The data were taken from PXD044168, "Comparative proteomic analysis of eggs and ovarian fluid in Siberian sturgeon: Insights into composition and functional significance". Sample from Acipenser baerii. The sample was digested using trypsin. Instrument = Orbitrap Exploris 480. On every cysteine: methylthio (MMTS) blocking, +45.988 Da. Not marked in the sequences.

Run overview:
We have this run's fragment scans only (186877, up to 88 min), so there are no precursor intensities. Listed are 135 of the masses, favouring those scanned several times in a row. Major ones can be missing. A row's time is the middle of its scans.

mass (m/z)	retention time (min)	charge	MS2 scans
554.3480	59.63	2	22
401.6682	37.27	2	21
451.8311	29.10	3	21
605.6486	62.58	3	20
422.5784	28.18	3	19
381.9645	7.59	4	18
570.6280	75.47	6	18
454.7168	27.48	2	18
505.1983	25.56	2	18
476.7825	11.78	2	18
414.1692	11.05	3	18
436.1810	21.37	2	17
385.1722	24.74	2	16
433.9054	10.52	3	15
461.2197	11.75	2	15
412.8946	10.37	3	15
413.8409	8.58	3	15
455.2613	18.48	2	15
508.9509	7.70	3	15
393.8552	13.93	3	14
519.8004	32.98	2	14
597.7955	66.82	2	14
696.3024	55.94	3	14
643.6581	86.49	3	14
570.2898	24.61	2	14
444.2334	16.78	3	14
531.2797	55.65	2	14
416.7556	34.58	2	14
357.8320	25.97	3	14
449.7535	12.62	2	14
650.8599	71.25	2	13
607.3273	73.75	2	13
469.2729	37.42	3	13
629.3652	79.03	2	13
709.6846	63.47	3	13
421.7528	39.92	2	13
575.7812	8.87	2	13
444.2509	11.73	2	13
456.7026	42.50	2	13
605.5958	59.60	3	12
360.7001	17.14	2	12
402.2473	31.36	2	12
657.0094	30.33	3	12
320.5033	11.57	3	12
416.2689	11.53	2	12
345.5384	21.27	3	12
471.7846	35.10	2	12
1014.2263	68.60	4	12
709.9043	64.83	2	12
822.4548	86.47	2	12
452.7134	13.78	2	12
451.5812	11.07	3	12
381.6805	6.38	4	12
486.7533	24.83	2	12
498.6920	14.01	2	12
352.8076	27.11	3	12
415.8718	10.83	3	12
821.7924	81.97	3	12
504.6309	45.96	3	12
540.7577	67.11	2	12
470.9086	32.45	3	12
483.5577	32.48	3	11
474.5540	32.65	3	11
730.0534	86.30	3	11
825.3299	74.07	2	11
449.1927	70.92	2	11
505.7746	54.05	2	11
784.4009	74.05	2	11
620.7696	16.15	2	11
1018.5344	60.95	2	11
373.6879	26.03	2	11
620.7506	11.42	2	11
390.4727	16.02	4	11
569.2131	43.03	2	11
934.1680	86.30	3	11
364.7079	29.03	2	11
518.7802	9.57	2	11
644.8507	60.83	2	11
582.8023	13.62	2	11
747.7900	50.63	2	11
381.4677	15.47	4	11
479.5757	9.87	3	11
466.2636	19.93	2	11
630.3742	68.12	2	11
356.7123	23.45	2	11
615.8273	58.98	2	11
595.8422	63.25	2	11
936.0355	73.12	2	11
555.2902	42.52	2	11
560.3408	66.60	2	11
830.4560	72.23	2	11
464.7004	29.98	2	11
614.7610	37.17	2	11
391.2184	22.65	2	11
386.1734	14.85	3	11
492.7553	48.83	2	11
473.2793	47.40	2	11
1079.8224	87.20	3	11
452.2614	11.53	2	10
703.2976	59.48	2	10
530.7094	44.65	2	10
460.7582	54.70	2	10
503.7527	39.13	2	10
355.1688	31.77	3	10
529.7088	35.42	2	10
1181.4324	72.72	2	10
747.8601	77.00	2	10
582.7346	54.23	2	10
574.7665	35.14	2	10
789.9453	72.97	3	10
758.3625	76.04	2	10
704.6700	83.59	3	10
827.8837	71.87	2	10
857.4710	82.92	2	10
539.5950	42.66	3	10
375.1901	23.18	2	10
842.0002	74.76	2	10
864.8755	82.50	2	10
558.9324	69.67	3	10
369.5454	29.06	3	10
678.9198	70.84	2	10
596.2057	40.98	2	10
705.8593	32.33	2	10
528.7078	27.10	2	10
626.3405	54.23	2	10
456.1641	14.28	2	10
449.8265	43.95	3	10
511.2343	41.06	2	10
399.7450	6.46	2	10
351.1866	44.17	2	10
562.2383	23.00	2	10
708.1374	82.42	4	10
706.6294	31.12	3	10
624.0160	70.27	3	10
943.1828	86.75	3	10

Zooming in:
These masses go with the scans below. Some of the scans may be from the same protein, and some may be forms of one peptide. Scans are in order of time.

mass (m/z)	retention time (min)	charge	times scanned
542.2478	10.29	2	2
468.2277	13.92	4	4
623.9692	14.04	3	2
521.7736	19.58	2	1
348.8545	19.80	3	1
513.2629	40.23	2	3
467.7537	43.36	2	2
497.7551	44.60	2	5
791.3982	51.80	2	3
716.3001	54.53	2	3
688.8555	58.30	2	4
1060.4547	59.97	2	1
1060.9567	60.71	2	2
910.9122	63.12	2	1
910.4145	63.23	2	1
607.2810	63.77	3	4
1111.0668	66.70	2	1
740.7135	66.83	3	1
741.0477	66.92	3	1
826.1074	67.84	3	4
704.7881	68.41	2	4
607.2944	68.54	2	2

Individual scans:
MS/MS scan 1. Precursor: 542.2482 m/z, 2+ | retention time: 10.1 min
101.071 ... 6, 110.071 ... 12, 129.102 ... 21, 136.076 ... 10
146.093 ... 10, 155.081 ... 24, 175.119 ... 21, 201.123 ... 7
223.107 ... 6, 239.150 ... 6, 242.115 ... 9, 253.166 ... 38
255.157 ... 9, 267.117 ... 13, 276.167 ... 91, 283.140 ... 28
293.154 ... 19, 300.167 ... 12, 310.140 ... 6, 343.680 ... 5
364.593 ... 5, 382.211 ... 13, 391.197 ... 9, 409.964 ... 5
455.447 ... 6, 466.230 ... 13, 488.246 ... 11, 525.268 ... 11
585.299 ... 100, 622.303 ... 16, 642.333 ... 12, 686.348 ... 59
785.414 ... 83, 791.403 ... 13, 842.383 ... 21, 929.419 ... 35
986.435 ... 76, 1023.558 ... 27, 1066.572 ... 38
Explained peaks:
| m/z | ion |
|---|---|
| 136.076 | imm Y |
| 155.081 | b2 |
| 175.119 | y1 |
| 242.115 | b3 |
| 622.303 | y5 |
| 842.383 | y7 |
| 929.419 | y8 |
| 986.435 | y9 |
Assignment: PGSGYTNTMR
Confidence: 0.99
Lower-ranked matches: -
Protein: Pyruvate kinase (EOD39_14395, A0A444UG02, Acipenser ruthenus)

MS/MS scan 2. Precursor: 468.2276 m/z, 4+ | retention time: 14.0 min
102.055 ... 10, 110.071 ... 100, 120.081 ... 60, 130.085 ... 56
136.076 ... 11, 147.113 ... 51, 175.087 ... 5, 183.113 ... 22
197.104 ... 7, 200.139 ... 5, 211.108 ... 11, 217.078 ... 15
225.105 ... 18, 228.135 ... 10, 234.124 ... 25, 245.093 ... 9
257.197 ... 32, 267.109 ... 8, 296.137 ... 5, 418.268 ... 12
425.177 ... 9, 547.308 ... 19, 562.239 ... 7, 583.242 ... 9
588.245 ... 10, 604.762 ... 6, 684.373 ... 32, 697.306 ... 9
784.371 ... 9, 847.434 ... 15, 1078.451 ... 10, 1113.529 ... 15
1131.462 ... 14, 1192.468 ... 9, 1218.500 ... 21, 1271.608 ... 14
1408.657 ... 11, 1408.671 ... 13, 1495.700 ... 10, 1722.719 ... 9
Explained peaks:
| m/z | ion |
|---|---|
| 102.055 | imm E |
| 110.071 | imm H |
| 120.081 | imm F |
| 130.085 | y1-NH3 |
| 136.076 | imm Y |
| 147.113 | y1 |
| 200.139 | a2 |
| 211.108 | b2-NH3 |
| 228.135 | b2 |
| 267.109 | int HE |
| 296.137 | int HGT |
| 418.268 | y4 |
| 425.177 | int GTHE |
| 547.308 | y5 |
| 684.373 | y6 |
| 847.434 | y7 |
| 1113.529 | y9 |
| 1271.608 | y11 |
| 1408.657 | y12 |
| 1495.700 | y13 |
Assignment: LNFSHGTHEYHEGTIK
Confidence: 0.99
Lower-ranked matches: -
Protein: Pyruvate kinase (EOD39_14395, A0A444UG02, Acipenser ruthenus)

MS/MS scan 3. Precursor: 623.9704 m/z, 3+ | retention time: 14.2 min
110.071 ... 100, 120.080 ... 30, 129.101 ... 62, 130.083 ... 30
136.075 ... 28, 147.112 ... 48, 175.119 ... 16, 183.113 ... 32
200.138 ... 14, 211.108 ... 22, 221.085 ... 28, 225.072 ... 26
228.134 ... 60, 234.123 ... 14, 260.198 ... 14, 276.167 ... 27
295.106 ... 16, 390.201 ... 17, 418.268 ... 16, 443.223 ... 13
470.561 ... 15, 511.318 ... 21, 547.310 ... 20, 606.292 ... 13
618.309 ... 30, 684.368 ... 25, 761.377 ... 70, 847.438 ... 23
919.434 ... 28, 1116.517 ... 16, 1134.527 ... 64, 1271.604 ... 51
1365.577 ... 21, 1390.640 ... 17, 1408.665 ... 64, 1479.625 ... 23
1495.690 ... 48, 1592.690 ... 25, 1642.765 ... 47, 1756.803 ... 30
The same neutral mass as scan 2, at another charge and at about the same time. The peaks in common include scan 2's y1, y4, y5, y6, y7, y11, y12 and y13.
Explained peaks:
| m/z | ion |
|---|---|
| 110.071 | imm H |
| 120.080 | imm F |
| 129.101 | y1-H2O |
| 136.075 | imm Y |
| 147.112 | y1 |
| 200.138 | a2 |
| 211.108 | b2-NH3 |
| 228.134 | b2 |
| 260.198 | y2 |
| 418.268 | y4 |
| 547.310 | y5 |
| 684.368 | y6 |
| 847.438 | y7 |
| 1271.604 | y11 |
| 1390.640 | y12-H2O |
| 1408.665 | y12 |
| 1495.690 | y13 |
| 1592.690 | b14-H2O |
| 1642.765 | y14 |
| 1756.803 | y15 |
Assignment: LNFSHGTHEYHEGTIK
Confidence: 0.99
Lower-ranked matches: -
Protein: Pyruvate kinase (EOD39_14395, A0A444UG02, Acipenser ruthenus)
Apparently also in the isolation window: IGGTSDVEVNEK (2+), giving y3 390.201, y5 618.309, y8 919.434, y11 1134.527

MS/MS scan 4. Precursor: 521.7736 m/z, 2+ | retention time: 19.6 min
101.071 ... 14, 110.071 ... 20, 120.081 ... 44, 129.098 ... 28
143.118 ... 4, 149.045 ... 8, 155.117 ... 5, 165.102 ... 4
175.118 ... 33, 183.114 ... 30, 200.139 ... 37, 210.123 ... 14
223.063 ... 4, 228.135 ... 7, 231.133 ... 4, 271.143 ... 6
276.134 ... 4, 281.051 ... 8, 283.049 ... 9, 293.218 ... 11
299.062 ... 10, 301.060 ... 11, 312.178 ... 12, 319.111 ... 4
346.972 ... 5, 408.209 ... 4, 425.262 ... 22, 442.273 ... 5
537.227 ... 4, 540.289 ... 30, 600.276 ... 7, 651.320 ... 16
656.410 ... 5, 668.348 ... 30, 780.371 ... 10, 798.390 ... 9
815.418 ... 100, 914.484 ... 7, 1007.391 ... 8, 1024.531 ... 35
Explained peaks:
| m/z | ion |
|---|---|
| 101.071 | a1 |
| 110.071 | imm H |
| 120.081 | imm F |
| 175.118 | y1 |
| 200.139 | a2 |
| 210.123 | b2-H2O |
| 228.135 | b2 |
| 276.134 | int FQ |
| 312.178 | y2 |
| 408.209 | y6^2 |
| 425.262 | y3 |
| 540.289 | y4 |
| 600.276 | b5-H2O |
| 651.320 | y5-NH3 |
| 668.348 | y5 |
| 798.390 | y6-NH3 |
| 815.418 | y6 |
| 914.484 | y7 |
Assignment: QVFQDLHR
Confidence: 0.99
Lower-ranked matches: -
Protein: Pyruvate kinase (EOD39_14395, A0A444UG02, Acipenser ruthenus)

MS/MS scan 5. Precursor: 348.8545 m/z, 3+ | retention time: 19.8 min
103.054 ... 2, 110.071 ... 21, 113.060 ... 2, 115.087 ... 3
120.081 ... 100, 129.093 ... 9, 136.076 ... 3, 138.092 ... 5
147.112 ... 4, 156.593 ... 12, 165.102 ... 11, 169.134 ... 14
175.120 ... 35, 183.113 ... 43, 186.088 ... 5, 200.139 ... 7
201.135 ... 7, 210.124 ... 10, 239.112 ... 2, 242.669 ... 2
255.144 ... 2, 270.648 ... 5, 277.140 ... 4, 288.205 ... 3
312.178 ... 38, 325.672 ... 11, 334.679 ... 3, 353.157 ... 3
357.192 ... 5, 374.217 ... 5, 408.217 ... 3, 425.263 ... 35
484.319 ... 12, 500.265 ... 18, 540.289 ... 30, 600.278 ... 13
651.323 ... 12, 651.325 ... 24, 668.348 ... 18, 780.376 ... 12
Explained peaks:
| m/z | ion |
|---|---|
| 110.071 | imm H |
| 120.081 | imm F |
| 156.593 | y2^2 |
| 175.120 | y1 |
| 200.139 | a2 |
| 210.124 | b2-H2O |
| 270.648 | y4^2 |
| 312.178 | y2 |
| 325.672 | y5-H2O^2 |
| 334.679 | y5^2 |
| 357.192 | b3-H2O |
| 408.217 | y6^2 |
| 425.263 | y3 |
| 540.289 | y4 |
| 600.278 | b5-H2O |
| 651.323 | y5-NH3 |
| 668.348 | y5 |
Assignment: QVFQDLHR selected as M+2
Confidence: 0.99
Lower-ranked matches: -
Protein: Pyruvate kinase (EOD39_14395, A0A444UG02, Acipenser ruthenus)

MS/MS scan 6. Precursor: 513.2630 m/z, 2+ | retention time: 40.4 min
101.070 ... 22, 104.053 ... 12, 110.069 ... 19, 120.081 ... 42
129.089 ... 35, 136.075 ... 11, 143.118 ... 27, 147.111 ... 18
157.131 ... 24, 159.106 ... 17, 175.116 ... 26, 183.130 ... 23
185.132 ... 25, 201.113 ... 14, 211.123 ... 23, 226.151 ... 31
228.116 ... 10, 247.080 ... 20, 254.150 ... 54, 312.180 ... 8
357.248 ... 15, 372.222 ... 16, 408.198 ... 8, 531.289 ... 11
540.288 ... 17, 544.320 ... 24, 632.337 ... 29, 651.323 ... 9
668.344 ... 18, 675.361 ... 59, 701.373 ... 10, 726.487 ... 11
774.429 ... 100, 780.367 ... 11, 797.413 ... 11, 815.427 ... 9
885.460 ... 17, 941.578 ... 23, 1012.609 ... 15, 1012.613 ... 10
Against scan 4, the neutral mass is about 17.02 Da lighter. The peaks in common include that scan's y1, y2, y4, y5 and y6.
Explained peaks:
| m/z | ion |
|---|---|
| 101.070 | imm Q |
| 110.069 | imm H |
| 120.081 | imm F |
| 175.116 | y1 |
| 312.180 | y2 |
| 540.288 | y4 |
| 651.323 | y5-NH3 |
| 668.344 | y5 |
| 797.413 | y6-H2O |
| 815.427 | y6 |
Assignment: (-17.03)-QVFQDLHR
Confidence: 0.99
Lower-ranked matches: -
Protein: Pyruvate kinase (EOD39_14395, A0A444UG02, Acipenser ruthenus)

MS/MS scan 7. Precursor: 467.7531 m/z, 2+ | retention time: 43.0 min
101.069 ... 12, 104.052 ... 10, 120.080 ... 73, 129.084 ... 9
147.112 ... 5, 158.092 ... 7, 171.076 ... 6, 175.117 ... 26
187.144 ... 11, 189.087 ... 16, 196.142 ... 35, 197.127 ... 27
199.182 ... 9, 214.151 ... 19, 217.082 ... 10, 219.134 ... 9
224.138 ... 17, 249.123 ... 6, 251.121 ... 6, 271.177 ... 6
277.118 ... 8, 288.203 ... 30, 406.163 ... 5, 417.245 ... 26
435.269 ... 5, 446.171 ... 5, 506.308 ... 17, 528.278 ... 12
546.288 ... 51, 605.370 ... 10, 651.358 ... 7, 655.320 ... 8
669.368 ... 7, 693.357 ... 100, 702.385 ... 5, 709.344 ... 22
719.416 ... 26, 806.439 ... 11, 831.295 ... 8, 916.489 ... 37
Explained peaks:
| m/z | ion |
|---|---|
| 101.069 | a1 |
| 120.080 | imm F |
| 158.092 | y1-NH3 |
| 175.117 | y1 |
| 224.138 | b2-H2O |
| 249.123 | int FE-CO |
| 271.177 | y2-NH3 |
| 277.118 | int FE |
| 288.203 | y2 |
| 406.163 | int FEE |
| 417.245 | y3 |
| 528.278 | y4-H2O |
| 546.288 | y4 |
| 693.357 | y5 |
| 806.439 | y6 |
Assignment: QLFEELR
Confidence: 0.99
Lower-ranked matches: -
Protein: Pyruvate kinase (EOD39_14395, A0A444UG02, Acipenser ruthenus)

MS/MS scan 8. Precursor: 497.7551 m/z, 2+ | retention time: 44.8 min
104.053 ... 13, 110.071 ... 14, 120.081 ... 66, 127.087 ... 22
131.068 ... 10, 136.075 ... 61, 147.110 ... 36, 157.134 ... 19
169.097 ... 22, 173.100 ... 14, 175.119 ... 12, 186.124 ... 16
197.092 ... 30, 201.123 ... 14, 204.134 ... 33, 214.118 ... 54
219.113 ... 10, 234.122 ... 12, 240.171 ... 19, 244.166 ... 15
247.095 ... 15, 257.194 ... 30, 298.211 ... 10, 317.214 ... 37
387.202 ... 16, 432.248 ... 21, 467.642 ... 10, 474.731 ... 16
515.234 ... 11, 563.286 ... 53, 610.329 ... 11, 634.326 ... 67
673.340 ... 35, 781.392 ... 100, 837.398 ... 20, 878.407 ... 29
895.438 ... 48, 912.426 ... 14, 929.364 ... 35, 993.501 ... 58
Explained peaks:
| m/z | ion |
|---|---|
| 104.053 | imm M |
| 120.081 | imm F |
| 186.124 | a2 |
| 197.092 | b2-NH3 |
| 204.134 | y2 |
| 214.118 | b2 |
| 219.113 | int FA |
| 317.214 | y3 |
| 432.248 | y4 |
| 563.286 | y5 |
| 634.326 | y6 |
| 781.392 | y7 |
| 878.407 | y8-NH3 |
| 895.438 | y8 |
Assignment: VNFAMDIGK
Confidence: 0.99
Lower-ranked matches: -
Protein: Pyruvate kinase (EOD39_14395, A0A444UG02, Acipenser ruthenus)

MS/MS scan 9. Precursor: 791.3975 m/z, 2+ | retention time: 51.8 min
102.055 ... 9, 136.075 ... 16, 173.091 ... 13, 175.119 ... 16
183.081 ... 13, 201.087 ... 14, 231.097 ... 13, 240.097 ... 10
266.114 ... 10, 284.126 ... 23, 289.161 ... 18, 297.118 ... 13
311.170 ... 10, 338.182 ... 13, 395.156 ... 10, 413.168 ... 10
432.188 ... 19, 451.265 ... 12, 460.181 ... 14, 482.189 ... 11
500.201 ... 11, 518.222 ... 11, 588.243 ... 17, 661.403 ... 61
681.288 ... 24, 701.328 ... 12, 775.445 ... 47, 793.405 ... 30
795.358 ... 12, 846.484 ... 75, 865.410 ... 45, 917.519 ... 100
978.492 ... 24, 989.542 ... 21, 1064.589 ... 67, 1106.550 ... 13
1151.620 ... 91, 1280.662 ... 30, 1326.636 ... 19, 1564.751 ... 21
Explained peaks:
| m/z | ion |
|---|---|
| 102.055 | a1 |
| 136.075 | imm Y |
| 173.091 | a2 |
| 175.119 | y1 |
| 201.087 | b2 |
| 231.097 | int TE |
| 284.126 | b3-H2O |
| 338.182 | y2 |
| 413.168 | b4-H2O |
| 451.265 | y3 |
| 500.201 | b5-H2O |
| 661.403 | y5 |
| 775.445 | y6 |
| 846.484 | y7 |
| 917.519 | y8 |
| 1064.589 | y9 |
| 1151.620 | y10 |
| 1280.662 | y11 |
Assignment: EATESFAANPILYR
Confidence: 0.99
Lower-ranked matches: -
Protein: Pyruvate kinase (EOD39_14395, A0A444UG02, Acipenser ruthenus)

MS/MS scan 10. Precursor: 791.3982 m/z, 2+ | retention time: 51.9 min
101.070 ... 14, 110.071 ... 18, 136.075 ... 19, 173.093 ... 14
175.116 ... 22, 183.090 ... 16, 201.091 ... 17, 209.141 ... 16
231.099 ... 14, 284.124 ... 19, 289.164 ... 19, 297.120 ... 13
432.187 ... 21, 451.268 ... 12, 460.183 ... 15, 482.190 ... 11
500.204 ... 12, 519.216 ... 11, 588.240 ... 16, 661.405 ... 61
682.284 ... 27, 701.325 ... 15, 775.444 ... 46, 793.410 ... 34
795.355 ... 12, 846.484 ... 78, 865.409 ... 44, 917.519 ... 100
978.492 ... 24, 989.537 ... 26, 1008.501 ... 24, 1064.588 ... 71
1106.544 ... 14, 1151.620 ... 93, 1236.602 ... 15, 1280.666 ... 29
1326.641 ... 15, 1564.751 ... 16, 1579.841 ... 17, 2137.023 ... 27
Same precursor as scan 9 and at about the same time. Shared peaks include that scan's y3, y5, y6, y7, y8, y9, y10 and y11.
Explained peaks:
| m/z | ion |
|---|---|
| 136.075 | imm Y |
| 173.093 | a2 |
| 175.116 | y1 |
| 201.091 | b2 |
| 231.099 | int TE |
| 284.124 | b3-H2O |
| 451.268 | y3 |
| 500.204 | b5-H2O |
| 661.405 | y5 |
| 775.444 | y6 |
| 846.484 | y7 |
| 917.519 | y8 |
| 1064.588 | y9 |
| 1151.620 | y10 |
| 1280.666 | y11 |
Assignment: EATESFAANPILYR
Confidence: 0.99
Lower-ranked matches: -
Protein: Pyruvate kinase (EOD39_14395, A0A444UG02, Acipenser ruthenus)

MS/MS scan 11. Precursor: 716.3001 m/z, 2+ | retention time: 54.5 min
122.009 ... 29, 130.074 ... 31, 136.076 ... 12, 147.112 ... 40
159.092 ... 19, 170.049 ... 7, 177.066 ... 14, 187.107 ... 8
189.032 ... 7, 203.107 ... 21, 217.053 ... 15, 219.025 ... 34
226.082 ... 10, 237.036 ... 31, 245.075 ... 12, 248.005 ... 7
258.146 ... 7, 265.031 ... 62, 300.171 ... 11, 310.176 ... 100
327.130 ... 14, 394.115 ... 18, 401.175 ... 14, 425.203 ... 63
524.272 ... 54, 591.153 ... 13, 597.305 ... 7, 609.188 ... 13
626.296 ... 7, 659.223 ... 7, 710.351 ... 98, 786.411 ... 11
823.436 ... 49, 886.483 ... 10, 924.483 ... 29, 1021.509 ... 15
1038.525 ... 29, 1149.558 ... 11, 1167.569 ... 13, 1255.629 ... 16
Explained peaks:
| m/z | ion |
|---|---|
| 122.009 | a1 |
| 136.076 | imm Y |
| 147.112 | y1 |
| 159.092 | imm W |
| 237.036 | a2 |
| 245.075 | int DE |
| 265.031 | b2 |
| 300.171 | int LW |
| 310.176 | y2 |
| 425.203 | y3 |
| 524.272 | y4 |
| 591.153 | b5-H2O |
| 710.351 | y5 |
| 823.436 | y6 |
| 924.483 | y7 |
| 1038.525 | y8 |
| 1149.558 | y9-H2O |
| 1167.569 | y9 |
Assignment: CDENTLWVDYK
Confidence: 0.99
Lower-ranked matches: -
Protein: a variant or close relative of Pyruvate kinase (EOD39_14395, A0A444UG02, Acipenser ruthenus)

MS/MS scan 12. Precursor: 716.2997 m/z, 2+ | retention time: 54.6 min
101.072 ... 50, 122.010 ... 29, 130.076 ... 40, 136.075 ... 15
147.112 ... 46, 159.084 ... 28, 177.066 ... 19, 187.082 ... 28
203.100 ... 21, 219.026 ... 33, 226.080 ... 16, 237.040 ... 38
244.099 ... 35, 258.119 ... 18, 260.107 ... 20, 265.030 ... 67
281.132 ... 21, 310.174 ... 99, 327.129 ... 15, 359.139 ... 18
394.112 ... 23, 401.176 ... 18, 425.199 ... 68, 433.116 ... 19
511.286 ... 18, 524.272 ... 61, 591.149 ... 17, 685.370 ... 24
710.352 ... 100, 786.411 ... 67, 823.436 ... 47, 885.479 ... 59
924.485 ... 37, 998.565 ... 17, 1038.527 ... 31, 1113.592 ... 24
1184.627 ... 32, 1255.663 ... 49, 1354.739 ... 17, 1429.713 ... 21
Same precursor as scan 11 and at about the same time. Shared peaks include scan 11's y1, y2, y3, y4, y5, y6, y7 and y8.
Explained peaks:
| m/z | ion |
|---|---|
| 122.010 | a1 |
| 136.075 | imm Y |
| 147.112 | y1 |
| 265.030 | b2 |
| 310.174 | y2 |
| 425.199 | y3 |
| 524.272 | y4 |
| 591.149 | b5-H2O |
| 710.352 | y5 |
| 823.436 | y6 |
| 924.485 | y7 |
| 1038.527 | y8 |
Assignment: CDENTLWVDYK
Confidence: 0.99
Lower-ranked matches: -
Protein: a variant or close relative of Pyruvate kinase (EOD39_14395, A0A444UG02, Acipenser ruthenus)
Apparently also in the isolation window: ADQDTMQVAADIVTSSHVQK (3+), giving y7 786.411, y8 885.479, y9 998.565, y10 1113.592, y11 1184.627, y12 1255.663, y13 1354.739

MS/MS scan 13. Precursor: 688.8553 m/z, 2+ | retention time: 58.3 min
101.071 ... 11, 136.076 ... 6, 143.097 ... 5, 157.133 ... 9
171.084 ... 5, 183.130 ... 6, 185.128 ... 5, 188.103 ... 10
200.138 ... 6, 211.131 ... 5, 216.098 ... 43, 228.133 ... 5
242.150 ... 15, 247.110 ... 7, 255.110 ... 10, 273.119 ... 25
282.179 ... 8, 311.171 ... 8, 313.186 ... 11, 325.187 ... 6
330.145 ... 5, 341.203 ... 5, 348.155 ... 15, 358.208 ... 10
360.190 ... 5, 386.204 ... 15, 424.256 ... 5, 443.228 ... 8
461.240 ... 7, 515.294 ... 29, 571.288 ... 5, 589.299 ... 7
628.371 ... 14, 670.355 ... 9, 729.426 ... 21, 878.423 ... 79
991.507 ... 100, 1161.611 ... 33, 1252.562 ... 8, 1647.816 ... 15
Explained peaks:
| m/z | ion |
|---|---|
| 188.103 | a2 |
| 216.098 | b2 |
| 255.110 | b3-H2O |
| 273.119 | b3 |
| 358.208 | a4 |
| 386.204 | b4 |
| 515.294 | y5 |
| 628.371 | y6 |
| 729.426 | y7 |
| 878.423 | y8 |
| 991.507 | y9 |
| 1161.611 | y11 |
Assignment: NTGIICTIGPVSR
Confidence: 0.99
Lower-ranked matches: -
Protein: Pyruvate kinase (EOD39_14395, A0A444UG02, Acipenser ruthenus)

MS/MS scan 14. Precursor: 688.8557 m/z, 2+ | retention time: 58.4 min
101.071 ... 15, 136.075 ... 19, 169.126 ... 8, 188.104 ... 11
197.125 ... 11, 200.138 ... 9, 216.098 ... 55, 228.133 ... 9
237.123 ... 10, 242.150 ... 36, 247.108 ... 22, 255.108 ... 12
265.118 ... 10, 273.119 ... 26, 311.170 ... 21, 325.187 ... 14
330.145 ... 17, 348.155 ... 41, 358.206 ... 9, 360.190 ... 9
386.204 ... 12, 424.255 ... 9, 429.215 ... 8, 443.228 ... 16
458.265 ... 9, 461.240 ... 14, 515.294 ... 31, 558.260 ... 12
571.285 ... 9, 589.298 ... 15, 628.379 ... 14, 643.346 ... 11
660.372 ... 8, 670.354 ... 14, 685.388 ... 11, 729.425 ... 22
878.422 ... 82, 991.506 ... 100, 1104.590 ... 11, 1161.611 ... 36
Same precursor as scan 13 and at about the same time. Shared peaks include that scan's b3, b4, y5, y6, y7, y8, y9 and y11.
Explained peaks:
| m/z | ion |
|---|---|
| 188.104 | a2 |
| 216.098 | b2 |
| 255.108 | b3-H2O |
| 273.119 | b3 |
| 358.206 | a4 |
| 386.204 | b4 |
| 515.294 | y5 |
| 628.379 | y6 |
| 729.425 | y7 |
| 878.422 | y8 |
| 991.506 | y9 |
| 1104.590 | y10 |
| 1161.611 | y11 |
Assignment: NTGIICTIGPVSR
Confidence: 0.99
Lower-ranked matches: -
Protein: Pyruvate kinase (EOD39_14395, A0A444UG02, Acipenser ruthenus)

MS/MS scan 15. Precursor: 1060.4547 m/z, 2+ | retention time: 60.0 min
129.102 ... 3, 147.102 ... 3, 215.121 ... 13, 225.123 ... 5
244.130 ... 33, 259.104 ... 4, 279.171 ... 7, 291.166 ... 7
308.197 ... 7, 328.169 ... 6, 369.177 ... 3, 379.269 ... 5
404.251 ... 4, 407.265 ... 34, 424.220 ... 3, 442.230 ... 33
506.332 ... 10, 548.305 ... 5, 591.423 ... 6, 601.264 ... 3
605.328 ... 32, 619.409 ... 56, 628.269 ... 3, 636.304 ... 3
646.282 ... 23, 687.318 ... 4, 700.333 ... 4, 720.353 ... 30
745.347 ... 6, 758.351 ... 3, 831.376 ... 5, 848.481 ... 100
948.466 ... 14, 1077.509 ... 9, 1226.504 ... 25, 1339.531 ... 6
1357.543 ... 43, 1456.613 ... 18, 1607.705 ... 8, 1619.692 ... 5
Explained peaks:
| m/z | ion |
|---|---|
| 129.102 | y1-H2O |
| 225.123 | b2-H2O |
| 259.104 | int GSN |
| 291.166 | y3 |
| 369.177 | b4-H2O |
| 404.251 | y4 |
| 548.305 | y6 |
| 605.328 | y7 |
| 646.282 | b6-H2O |
| 720.353 | y8 |
| 745.347 | b7-H2O |
| 948.466 | y10 |
| 1077.509 | y11 |
| 1226.504 | y12 |
| 1339.531 | y13-H2O |
| 1357.543 | y13 |
| 1456.613 | y14 |
| 1619.692 | y15 |
Assignment: ELGSNYVMCEVEN(+0.98)GGSLGSK
Confidence: 0.99
Lower-ranked matches: -
Protein: Pyruvate kinase (EOD39_14395, A0A444UG02, Acipenser ruthenus)

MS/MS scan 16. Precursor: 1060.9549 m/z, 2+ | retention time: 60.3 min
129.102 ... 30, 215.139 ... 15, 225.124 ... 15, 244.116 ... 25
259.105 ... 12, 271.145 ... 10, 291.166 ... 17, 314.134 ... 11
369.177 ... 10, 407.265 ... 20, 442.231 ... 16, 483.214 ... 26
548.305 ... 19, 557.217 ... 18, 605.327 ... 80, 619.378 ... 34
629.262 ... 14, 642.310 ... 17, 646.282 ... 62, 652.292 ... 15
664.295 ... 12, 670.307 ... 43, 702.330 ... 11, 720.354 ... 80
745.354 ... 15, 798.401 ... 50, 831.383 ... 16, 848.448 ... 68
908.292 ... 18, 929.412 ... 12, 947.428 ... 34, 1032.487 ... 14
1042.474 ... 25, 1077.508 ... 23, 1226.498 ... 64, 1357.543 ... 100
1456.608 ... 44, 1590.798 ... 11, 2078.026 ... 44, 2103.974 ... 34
Explained peaks:
| m/z | ion |
|---|---|
| 129.102 | y1-H2O |
| 215.139 | a2 |
| 225.124 | b2-H2O |
| 259.105 | int GSN |
| 291.166 | y3 |
| 369.177 | b4-H2O |
| 548.305 | y6 |
| 605.327 | y7 |
| 646.282 | b6-H2O |
| 664.295 | b6 |
| 720.354 | y8 |
| 745.354 | b7-H2O |
| 831.383 | y9-H2O |
| 1077.508 | y11 |
| 1226.498 | y12 |
| 1357.543 | y13 |
| 1456.608 | y14 |
Assignment: ELGSNYVMCEVEN(+0.98)GGSLGSK selected as M+1
Confidence: 0.90
Lower-ranked matches: -
Protein: Pyruvate kinase (EOD39_14395, A0A444UG02, Acipenser ruthenus)

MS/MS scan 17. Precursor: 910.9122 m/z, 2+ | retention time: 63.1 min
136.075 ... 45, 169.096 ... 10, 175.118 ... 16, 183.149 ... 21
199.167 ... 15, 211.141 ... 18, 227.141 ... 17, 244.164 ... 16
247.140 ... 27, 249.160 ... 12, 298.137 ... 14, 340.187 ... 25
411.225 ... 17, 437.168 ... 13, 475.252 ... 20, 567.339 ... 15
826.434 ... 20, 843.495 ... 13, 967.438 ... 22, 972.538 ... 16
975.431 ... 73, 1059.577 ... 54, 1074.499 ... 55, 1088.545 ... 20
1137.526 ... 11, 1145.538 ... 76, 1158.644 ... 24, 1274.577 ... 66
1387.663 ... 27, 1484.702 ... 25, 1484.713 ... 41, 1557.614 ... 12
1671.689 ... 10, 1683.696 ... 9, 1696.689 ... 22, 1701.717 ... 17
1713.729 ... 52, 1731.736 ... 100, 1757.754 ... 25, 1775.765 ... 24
Explained peaks:
| m/z | ion |
|---|---|
| 136.075 | imm Y |
| 175.118 | y1 |
| 340.187 | int PLE |
| 411.225 | int PLEA |
| 567.339 | y5 |
| 826.434 | y7 |
| 975.431 | y8 |
| 1074.499 | y9 |
| 1145.538 | y10 |
| 1274.577 | y11 |
| 1387.663 | y12 |
| 1484.713 | y13 |
Assignment: GDYPLEAVCMQHAIAR selected as M+1
Confidence: 0.90
Lower-ranked matches: -
Protein: Pyruvate kinase (EOD39_14395, A0A444UG02, Acipenser ruthenus)

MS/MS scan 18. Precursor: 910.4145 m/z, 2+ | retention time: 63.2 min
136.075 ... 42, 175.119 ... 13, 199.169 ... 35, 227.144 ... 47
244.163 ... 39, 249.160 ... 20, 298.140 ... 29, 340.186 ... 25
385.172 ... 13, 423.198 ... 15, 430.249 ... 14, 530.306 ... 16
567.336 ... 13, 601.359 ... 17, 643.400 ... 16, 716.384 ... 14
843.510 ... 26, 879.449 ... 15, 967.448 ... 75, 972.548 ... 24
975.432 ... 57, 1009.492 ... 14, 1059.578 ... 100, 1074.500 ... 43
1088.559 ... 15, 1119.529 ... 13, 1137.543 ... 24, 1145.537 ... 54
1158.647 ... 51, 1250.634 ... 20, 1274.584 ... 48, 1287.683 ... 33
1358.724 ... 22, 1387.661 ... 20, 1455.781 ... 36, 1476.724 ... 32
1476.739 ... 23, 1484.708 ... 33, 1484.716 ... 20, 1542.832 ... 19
Explained peaks:
| m/z | ion |
|---|---|
| 136.075 | imm Y |
| 175.119 | y1 |
| 340.186 | int PLE |
| 567.336 | y5 |
| 975.432 | y8 |
| 1074.500 | y9 |
| 1145.537 | y10 |
| 1274.584 | y11 |
| 1387.661 | y12 |
| 1484.716 | y13 |
Assignment: GDYPLEAVCMQHAIAR
Confidence: 0.99
Lower-ranked matches: -
Protein: Pyruvate kinase (EOD39_14395, A0A444UG02, Acipenser ruthenus)

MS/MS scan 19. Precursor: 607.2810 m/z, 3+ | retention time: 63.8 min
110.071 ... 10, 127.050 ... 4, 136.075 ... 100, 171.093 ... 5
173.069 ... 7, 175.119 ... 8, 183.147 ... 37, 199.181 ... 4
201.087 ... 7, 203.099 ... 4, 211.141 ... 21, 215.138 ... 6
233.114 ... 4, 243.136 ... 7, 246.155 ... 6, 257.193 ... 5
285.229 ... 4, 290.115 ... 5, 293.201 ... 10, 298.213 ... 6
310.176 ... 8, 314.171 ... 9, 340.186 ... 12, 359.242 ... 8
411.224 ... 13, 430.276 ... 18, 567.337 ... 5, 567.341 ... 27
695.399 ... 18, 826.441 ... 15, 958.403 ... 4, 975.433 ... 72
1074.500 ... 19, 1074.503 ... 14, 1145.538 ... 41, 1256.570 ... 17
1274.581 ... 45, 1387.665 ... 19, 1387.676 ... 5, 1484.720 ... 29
The same neutral mass as scan 18, at another charge. The peaks in common include that scan's y1, y5, y8, y9, y10, y11, y12 and y13.
Explained peaks:
| m/z | ion |
|---|---|
| 110.071 | imm H |
| 136.075 | imm Y |
| 175.119 | y1 |
| 201.087 | int EA |
| 215.138 | int LE-CO |
| 243.136 | int LE |
| 246.155 | y2 |
| 314.171 | int LEA |
| 340.186 | int PLE |
| 359.242 | y3 |
| 411.224 | int PLEA |
| 430.276 | y4 |
| 567.337 | y5 |
| 695.399 | y6 |
| 826.441 | y7 |
| 958.403 | y8-NH3 |
| 975.433 | y8 |
| 1074.500 | y9 |
| 1145.538 | y10 |
| 1256.570 | y11-H2O |
| 1274.581 | y11 |
| 1387.665 | y12 |
| 1484.720 | y13 |
Assignment: GDYPLEAVCMQHAIAR
Confidence: 0.99
Lower-ranked matches: -
Protein: Pyruvate kinase (EOD39_14395, A0A444UG02, Acipenser ruthenus)

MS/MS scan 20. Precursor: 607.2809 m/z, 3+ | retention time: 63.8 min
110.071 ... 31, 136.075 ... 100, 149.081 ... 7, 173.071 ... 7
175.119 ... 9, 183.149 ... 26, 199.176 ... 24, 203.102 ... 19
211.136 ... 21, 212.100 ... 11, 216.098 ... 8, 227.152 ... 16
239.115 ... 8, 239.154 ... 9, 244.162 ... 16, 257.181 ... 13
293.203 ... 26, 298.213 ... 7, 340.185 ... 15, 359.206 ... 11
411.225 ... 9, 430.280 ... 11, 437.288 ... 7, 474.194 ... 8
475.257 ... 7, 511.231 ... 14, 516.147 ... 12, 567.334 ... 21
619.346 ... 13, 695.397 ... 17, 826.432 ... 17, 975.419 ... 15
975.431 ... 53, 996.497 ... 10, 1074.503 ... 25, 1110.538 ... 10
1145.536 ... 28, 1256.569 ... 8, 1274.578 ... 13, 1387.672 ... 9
The same precursor as scan 19 and at about the same time. Recurring here: that scan's y5, y6, y7, y8, y9, y10, y11 and y12.
Explained peaks:
| m/z | ion |
|---|---|
| 110.071 | imm H |
| 136.075 | imm Y |
| 175.119 | y1 |
| 340.185 | int PLE |
| 411.225 | int PLEA |
| 430.280 | y4 |
| 567.334 | y5 |
| 695.397 | y6 |
| 826.432 | y7 |
| 975.431 | y8 |
| 1074.503 | y9 |
| 1145.536 | y10 |
| 1256.569 | y11-H2O |
| 1274.578 | y11 |
| 1387.672 | y12 |
Assignment: GDYPLEAVCMQHAIAR
Confidence: 0.99
Lower-ranked matches: -
Protein: Pyruvate kinase (EOD39_14395, A0A444UG02, Acipenser ruthenus)

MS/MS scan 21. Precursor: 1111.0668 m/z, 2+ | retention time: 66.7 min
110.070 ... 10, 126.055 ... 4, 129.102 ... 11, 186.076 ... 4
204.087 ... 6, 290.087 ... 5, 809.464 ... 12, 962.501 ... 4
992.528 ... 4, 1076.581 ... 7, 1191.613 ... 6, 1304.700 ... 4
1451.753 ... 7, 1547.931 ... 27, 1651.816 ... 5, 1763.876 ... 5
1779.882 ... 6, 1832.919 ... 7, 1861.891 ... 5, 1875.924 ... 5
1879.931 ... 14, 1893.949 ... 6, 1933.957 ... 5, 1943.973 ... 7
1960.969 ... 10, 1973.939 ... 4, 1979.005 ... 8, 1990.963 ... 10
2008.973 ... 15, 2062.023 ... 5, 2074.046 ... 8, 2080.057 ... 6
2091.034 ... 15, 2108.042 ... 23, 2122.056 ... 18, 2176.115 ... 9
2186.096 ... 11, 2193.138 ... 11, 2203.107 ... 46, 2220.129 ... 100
Explained peaks:
| m/z | ion |
|---|---|
| 110.070 | imm H |
| 129.102 | y1-H2O |
| 992.528 | y10 |
| 1779.882 | y18-NH3 |
| 1933.957 | y19 |
Assignment: ITAHSTDSTEAIAIGAVEASFK selected as M+2
Confidence: 0.60
Lower-ranked matches: anything else, probability 0.40
Protein: Pyruvate kinase (EOD39_14395, A0A444UG02, Acipenser ruthenus), if the peptide is right

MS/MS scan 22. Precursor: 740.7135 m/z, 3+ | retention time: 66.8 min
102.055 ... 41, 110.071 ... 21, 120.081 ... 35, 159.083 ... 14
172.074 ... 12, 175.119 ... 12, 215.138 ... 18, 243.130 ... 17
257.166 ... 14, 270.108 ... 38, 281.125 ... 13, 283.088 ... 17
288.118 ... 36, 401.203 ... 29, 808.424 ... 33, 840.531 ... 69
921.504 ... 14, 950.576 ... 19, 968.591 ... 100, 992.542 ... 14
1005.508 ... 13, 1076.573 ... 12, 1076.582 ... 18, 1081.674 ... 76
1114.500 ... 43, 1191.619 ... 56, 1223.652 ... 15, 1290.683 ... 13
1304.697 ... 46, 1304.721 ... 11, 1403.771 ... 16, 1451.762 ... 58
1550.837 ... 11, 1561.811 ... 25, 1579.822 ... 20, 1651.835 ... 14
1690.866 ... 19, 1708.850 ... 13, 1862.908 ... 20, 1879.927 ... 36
Explained peaks:
| m/z | ion |
|---|---|
| 102.055 | imm E |
| 110.071 | imm H |
| 120.081 | imm F |
| 215.138 | b2 |
| 808.424 | y8 |
| 921.504 | y9 |
| 992.542 | y10 |
| 1114.500 | b11 |
Assignment: ITAHSTDSTEAIAIGAVEASFK selected as M+1
Confidence: 0.60
Lower-ranked matches: anything else, probability 0.40
Protein: Pyruvate kinase (EOD39_14395, A0A444UG02, Acipenser ruthenus), if the peptide is right

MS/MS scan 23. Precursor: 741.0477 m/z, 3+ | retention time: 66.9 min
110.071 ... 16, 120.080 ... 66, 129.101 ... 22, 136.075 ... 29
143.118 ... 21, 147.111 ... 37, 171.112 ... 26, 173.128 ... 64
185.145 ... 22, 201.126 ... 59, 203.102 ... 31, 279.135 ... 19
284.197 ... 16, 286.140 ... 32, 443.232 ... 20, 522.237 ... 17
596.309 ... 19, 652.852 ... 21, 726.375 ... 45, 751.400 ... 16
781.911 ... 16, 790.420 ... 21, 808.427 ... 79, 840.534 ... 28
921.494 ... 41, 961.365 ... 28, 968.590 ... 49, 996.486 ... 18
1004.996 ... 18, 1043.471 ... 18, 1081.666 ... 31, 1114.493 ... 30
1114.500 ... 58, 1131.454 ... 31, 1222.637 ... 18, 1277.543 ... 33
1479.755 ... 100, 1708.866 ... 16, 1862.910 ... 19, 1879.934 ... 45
Explained peaks:
| m/z | ion |
|---|---|
| 110.071 | imm H |
| 120.080 | imm F |
| 129.101 | y1-H2O |
| 147.111 | y1 |
| 522.237 | b10^2 |
| 751.400 | y7 |
| 790.420 | y8-H2O |
| 808.427 | y8 |
| 921.494 | y9 |
| 1043.471 | b10 |
| 1114.500 | b11 |
Assignment: ITAHSTDSTEAIAIGAVEASFK selected as M+2
Confidence: 0.90
Lower-ranked matches: -
Protein: Pyruvate kinase (EOD39_14395, A0A444UG02, Acipenser ruthenus)

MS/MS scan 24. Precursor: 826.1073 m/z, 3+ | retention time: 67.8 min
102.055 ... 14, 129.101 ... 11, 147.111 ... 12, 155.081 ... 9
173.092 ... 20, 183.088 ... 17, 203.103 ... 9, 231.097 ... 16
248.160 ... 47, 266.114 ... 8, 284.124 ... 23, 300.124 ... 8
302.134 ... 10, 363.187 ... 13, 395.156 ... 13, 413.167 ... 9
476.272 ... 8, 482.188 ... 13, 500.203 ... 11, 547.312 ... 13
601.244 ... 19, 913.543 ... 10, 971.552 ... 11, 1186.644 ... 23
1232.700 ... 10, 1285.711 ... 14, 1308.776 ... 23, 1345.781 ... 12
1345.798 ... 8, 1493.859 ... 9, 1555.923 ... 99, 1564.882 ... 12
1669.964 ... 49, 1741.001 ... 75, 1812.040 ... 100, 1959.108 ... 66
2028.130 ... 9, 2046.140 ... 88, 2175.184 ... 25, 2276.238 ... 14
Compared with scan 10, the neutral mass is about 894.52 Da heavier. Shifted by that mass: scan 10's y3 to 1345.781 (y12 here), y5 to 1555.923 (y14 here), y6 to 1669.964 (y15 here), y7 to 1741.001 (y16 here), y8 to 1812.040 (y17 here).
Explained peaks:
| m/z | ion |
|---|---|
| 102.055 | a1 |
| 129.101 | y1-H2O |
| 147.111 | y1 |
| 173.092 | a2 |
| 203.103 | int TE-CO |
| 231.097 | int TE |
| 248.160 | y2 |
| 284.124 | b3-H2O |
| 302.134 | b3 |
| 363.187 | y3 |
| 413.167 | b4-H2O |
| 476.272 | y4 |
| 500.203 | b5-H2O |
| 547.312 | y5 |
| 913.543 | y9 |
| 971.552 | y18-NH3^2 |
| 1232.700 | y11 |
| 1345.781 | y12 |
| 1555.923 | y14 |
| 1669.964 | y15 |
| 1741.001 | y16 |
| 1812.040 | y17 |
| 1959.108 | y18 |
| 2028.130 | y19-H2O |
| 2046.140 | y19 |
| 2175.184 | y20 |
| 2276.238 | y21 |
Assignment: EATESFAANPILYRPVAVALDTK
Confidence: 0.99
Lower-ranked matches: -
Protein: Pyruvate kinase (EOD39_14395, A0A444UG02, Acipenser ruthenus)

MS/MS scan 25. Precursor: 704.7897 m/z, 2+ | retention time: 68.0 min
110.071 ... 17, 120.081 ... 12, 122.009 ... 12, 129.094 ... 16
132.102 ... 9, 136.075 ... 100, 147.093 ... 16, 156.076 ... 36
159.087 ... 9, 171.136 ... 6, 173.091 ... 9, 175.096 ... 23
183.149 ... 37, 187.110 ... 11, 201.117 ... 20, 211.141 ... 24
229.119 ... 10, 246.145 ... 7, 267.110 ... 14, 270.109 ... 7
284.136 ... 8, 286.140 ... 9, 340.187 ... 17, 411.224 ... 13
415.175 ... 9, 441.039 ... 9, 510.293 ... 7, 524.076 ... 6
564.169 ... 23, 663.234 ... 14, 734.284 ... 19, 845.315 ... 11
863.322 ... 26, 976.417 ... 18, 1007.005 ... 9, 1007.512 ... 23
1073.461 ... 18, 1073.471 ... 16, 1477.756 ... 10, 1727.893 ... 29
Relative to scan 18, this peptide measures about 411.25 Da lighter. Shifted by that mass: that scan's y8 to 564.169 (y4 here), y10 to 734.284 (y6 here), y11 to 863.322 (y7 here), y12 to 976.417 (y8 here), y13 to 1073.461 (y9 here).
Explained peaks:
| m/z | ion |
|---|---|
| 110.071 | imm H |
| 136.075 | imm Y |
| 156.076 | y1 |
| 267.110 | y2-NH3 |
| 284.136 | y2 |
| 340.187 | int PLE |
| 411.224 | int PLEA |
| 415.175 | y3 |
| 510.293 | int PLEAV |
| 564.169 | y4 |
| 663.234 | y5 |
| 734.284 | y6 |
| 845.315 | y7-H2O |
| 863.322 | y7 |
| 976.417 | y8 |
| 1073.461 | y9 |
Assignment: GDYPLEAVCMQH
Confidence: 0.99
Lower-ranked matches: -
Protein: Pyruvate kinase (EOD39_14395, A0A444UG02, Acipenser ruthenus)

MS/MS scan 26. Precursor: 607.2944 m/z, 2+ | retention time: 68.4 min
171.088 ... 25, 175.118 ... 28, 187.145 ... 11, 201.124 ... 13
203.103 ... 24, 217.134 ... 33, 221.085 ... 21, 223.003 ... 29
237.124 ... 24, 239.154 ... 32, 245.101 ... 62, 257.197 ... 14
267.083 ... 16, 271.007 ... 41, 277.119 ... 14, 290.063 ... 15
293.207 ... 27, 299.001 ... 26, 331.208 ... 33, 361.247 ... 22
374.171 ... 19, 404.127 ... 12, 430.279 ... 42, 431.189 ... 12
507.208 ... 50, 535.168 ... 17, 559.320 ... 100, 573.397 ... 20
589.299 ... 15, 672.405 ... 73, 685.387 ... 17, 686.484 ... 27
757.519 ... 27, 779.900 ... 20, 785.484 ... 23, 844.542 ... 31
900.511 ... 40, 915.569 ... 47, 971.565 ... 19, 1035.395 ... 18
Explained peaks:
| m/z | ion |
|---|---|
| 271.007 | a2 |
| 299.001 | b2 |
| 361.247 | y3 |
| 573.397 | y5 |
| 686.484 | y6 |
| 757.519 | y7 |
| 844.542 | y8 |
| 915.569 | y9 |
Assignment: CCASAIIVLTK
Confidence: 0.99
Lower-ranked matches: -
Protein: Pyruvate kinase (EOD39_14395, A0A444UG02, Acipenser ruthenus)

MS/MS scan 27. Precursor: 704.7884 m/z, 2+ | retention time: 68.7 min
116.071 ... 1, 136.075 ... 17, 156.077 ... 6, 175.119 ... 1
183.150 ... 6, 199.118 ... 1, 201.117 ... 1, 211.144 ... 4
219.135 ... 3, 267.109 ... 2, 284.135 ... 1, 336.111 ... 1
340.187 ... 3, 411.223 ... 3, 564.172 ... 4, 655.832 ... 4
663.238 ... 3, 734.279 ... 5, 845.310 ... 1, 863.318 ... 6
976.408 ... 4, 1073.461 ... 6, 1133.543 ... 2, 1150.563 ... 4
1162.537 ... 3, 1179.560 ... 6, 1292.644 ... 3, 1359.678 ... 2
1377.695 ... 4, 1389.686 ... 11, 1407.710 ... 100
The same precursor as scan 25. Shared peaks include that scan's y1, y2, y4, y5, y6, y7, y8 and y9.
Explained peaks:
| m/z | ion |
|---|---|
| 136.075 | imm Y |
| 156.077 | y1 |
| 267.109 | y2-NH3 |
| 284.135 | y2 |
| 340.187 | int PLE |
| 411.223 | int PLEA |
| 564.172 | y4 |
| 663.238 | y5 |
| 734.279 | y6 |
| 845.310 | y7-H2O |
| 863.318 | y7 |
| 976.408 | y8 |
| 1073.461 | y9 |
Assignment: GDYPLEAVCMQH
Confidence: 0.99
Lower-ranked matches: -
Protein: Pyruvate kinase (EOD39_14395, A0A444UG02, Acipenser ruthenus)

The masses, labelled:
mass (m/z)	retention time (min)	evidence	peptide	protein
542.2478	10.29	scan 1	PGSGYTNTMR	Pyruvate kinase (A0A444UG02)
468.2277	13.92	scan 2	LNFSHGTHEYHEGTIK	Pyruvate kinase (A0A444UG02)
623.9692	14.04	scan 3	LNFSHGTHEYHEGTIK	Pyruvate kinase (A0A444UG02)
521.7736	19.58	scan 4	QVFQDLHR	Pyruvate kinase (A0A444UG02)
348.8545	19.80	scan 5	QVFQDLHR selected as M+2	Pyruvate kinase (A0A444UG02)
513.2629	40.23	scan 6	(-17.03)-QVFQDLHR	Pyruvate kinase (A0A444UG02)
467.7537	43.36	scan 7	QLFEELR	Pyruvate kinase (A0A444UG02)
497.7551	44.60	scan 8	VNFAMDIGK	Pyruvate kinase (A0A444UG02)
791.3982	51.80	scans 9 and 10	EATESFAANPILYR	Pyruvate kinase (A0A444UG02)
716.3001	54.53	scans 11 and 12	CDENTLWVDYK	a variant or close relative of Pyruvate kinase (A0A444UG02)
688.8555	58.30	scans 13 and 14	NTGIICTIGPVSR	Pyruvate kinase (A0A444UG02)
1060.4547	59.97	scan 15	ELGSNYVMCEVEN(+0.98)GGSLGSK	Pyruvate kinase (A0A444UG02)
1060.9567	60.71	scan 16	ELGSNYVMCEVEN(+0.98)GGSLGSK selected as M+1	Pyruvate kinase (A0A444UG02)
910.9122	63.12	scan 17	GDYPLEAVCMQHAIAR selected as M+1	Pyruvate kinase (A0A444UG02)
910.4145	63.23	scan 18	GDYPLEAVCMQHAIAR	Pyruvate kinase (A0A444UG02)
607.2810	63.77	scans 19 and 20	GDYPLEAVCMQHAIAR	Pyruvate kinase (A0A444UG02)
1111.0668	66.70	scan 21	ITAHSTDSTEAIAIGAVEASFK selected as M+2 (uncertain)	Pyruvate kinase (A0A444UG02), if the peptide is right
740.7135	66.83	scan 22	ITAHSTDSTEAIAIGAVEASFK selected as M+1 (uncertain)	Pyruvate kinase (A0A444UG02), if the peptide is right
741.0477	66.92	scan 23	ITAHSTDSTEAIAIGAVEASFK selected as M+2	Pyruvate kinase (A0A444UG02)
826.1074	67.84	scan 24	EATESFAANPILYRPVAVALDTK	Pyruvate kinase (A0A444UG02)
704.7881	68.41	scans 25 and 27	GDYPLEAVCMQH	Pyruvate kinase (A0A444UG02)
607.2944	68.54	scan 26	CCASAIIVLTK	Pyruvate kinase (A0A444UG02)

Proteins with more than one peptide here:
- Scans 1, 2, 3, 4, 5, 6, 7, 8, 9, 10, 11, 12, 13, 14, 15, 16, 17, 18, 19, 20, 23, 24, 25, 26 and 27: 14 peptides of Pyruvate kinase (EOD39_14395, A0A444UG02, Acipenser ruthenus) or of its close relatives. Scans 21 and 22 may belong here too.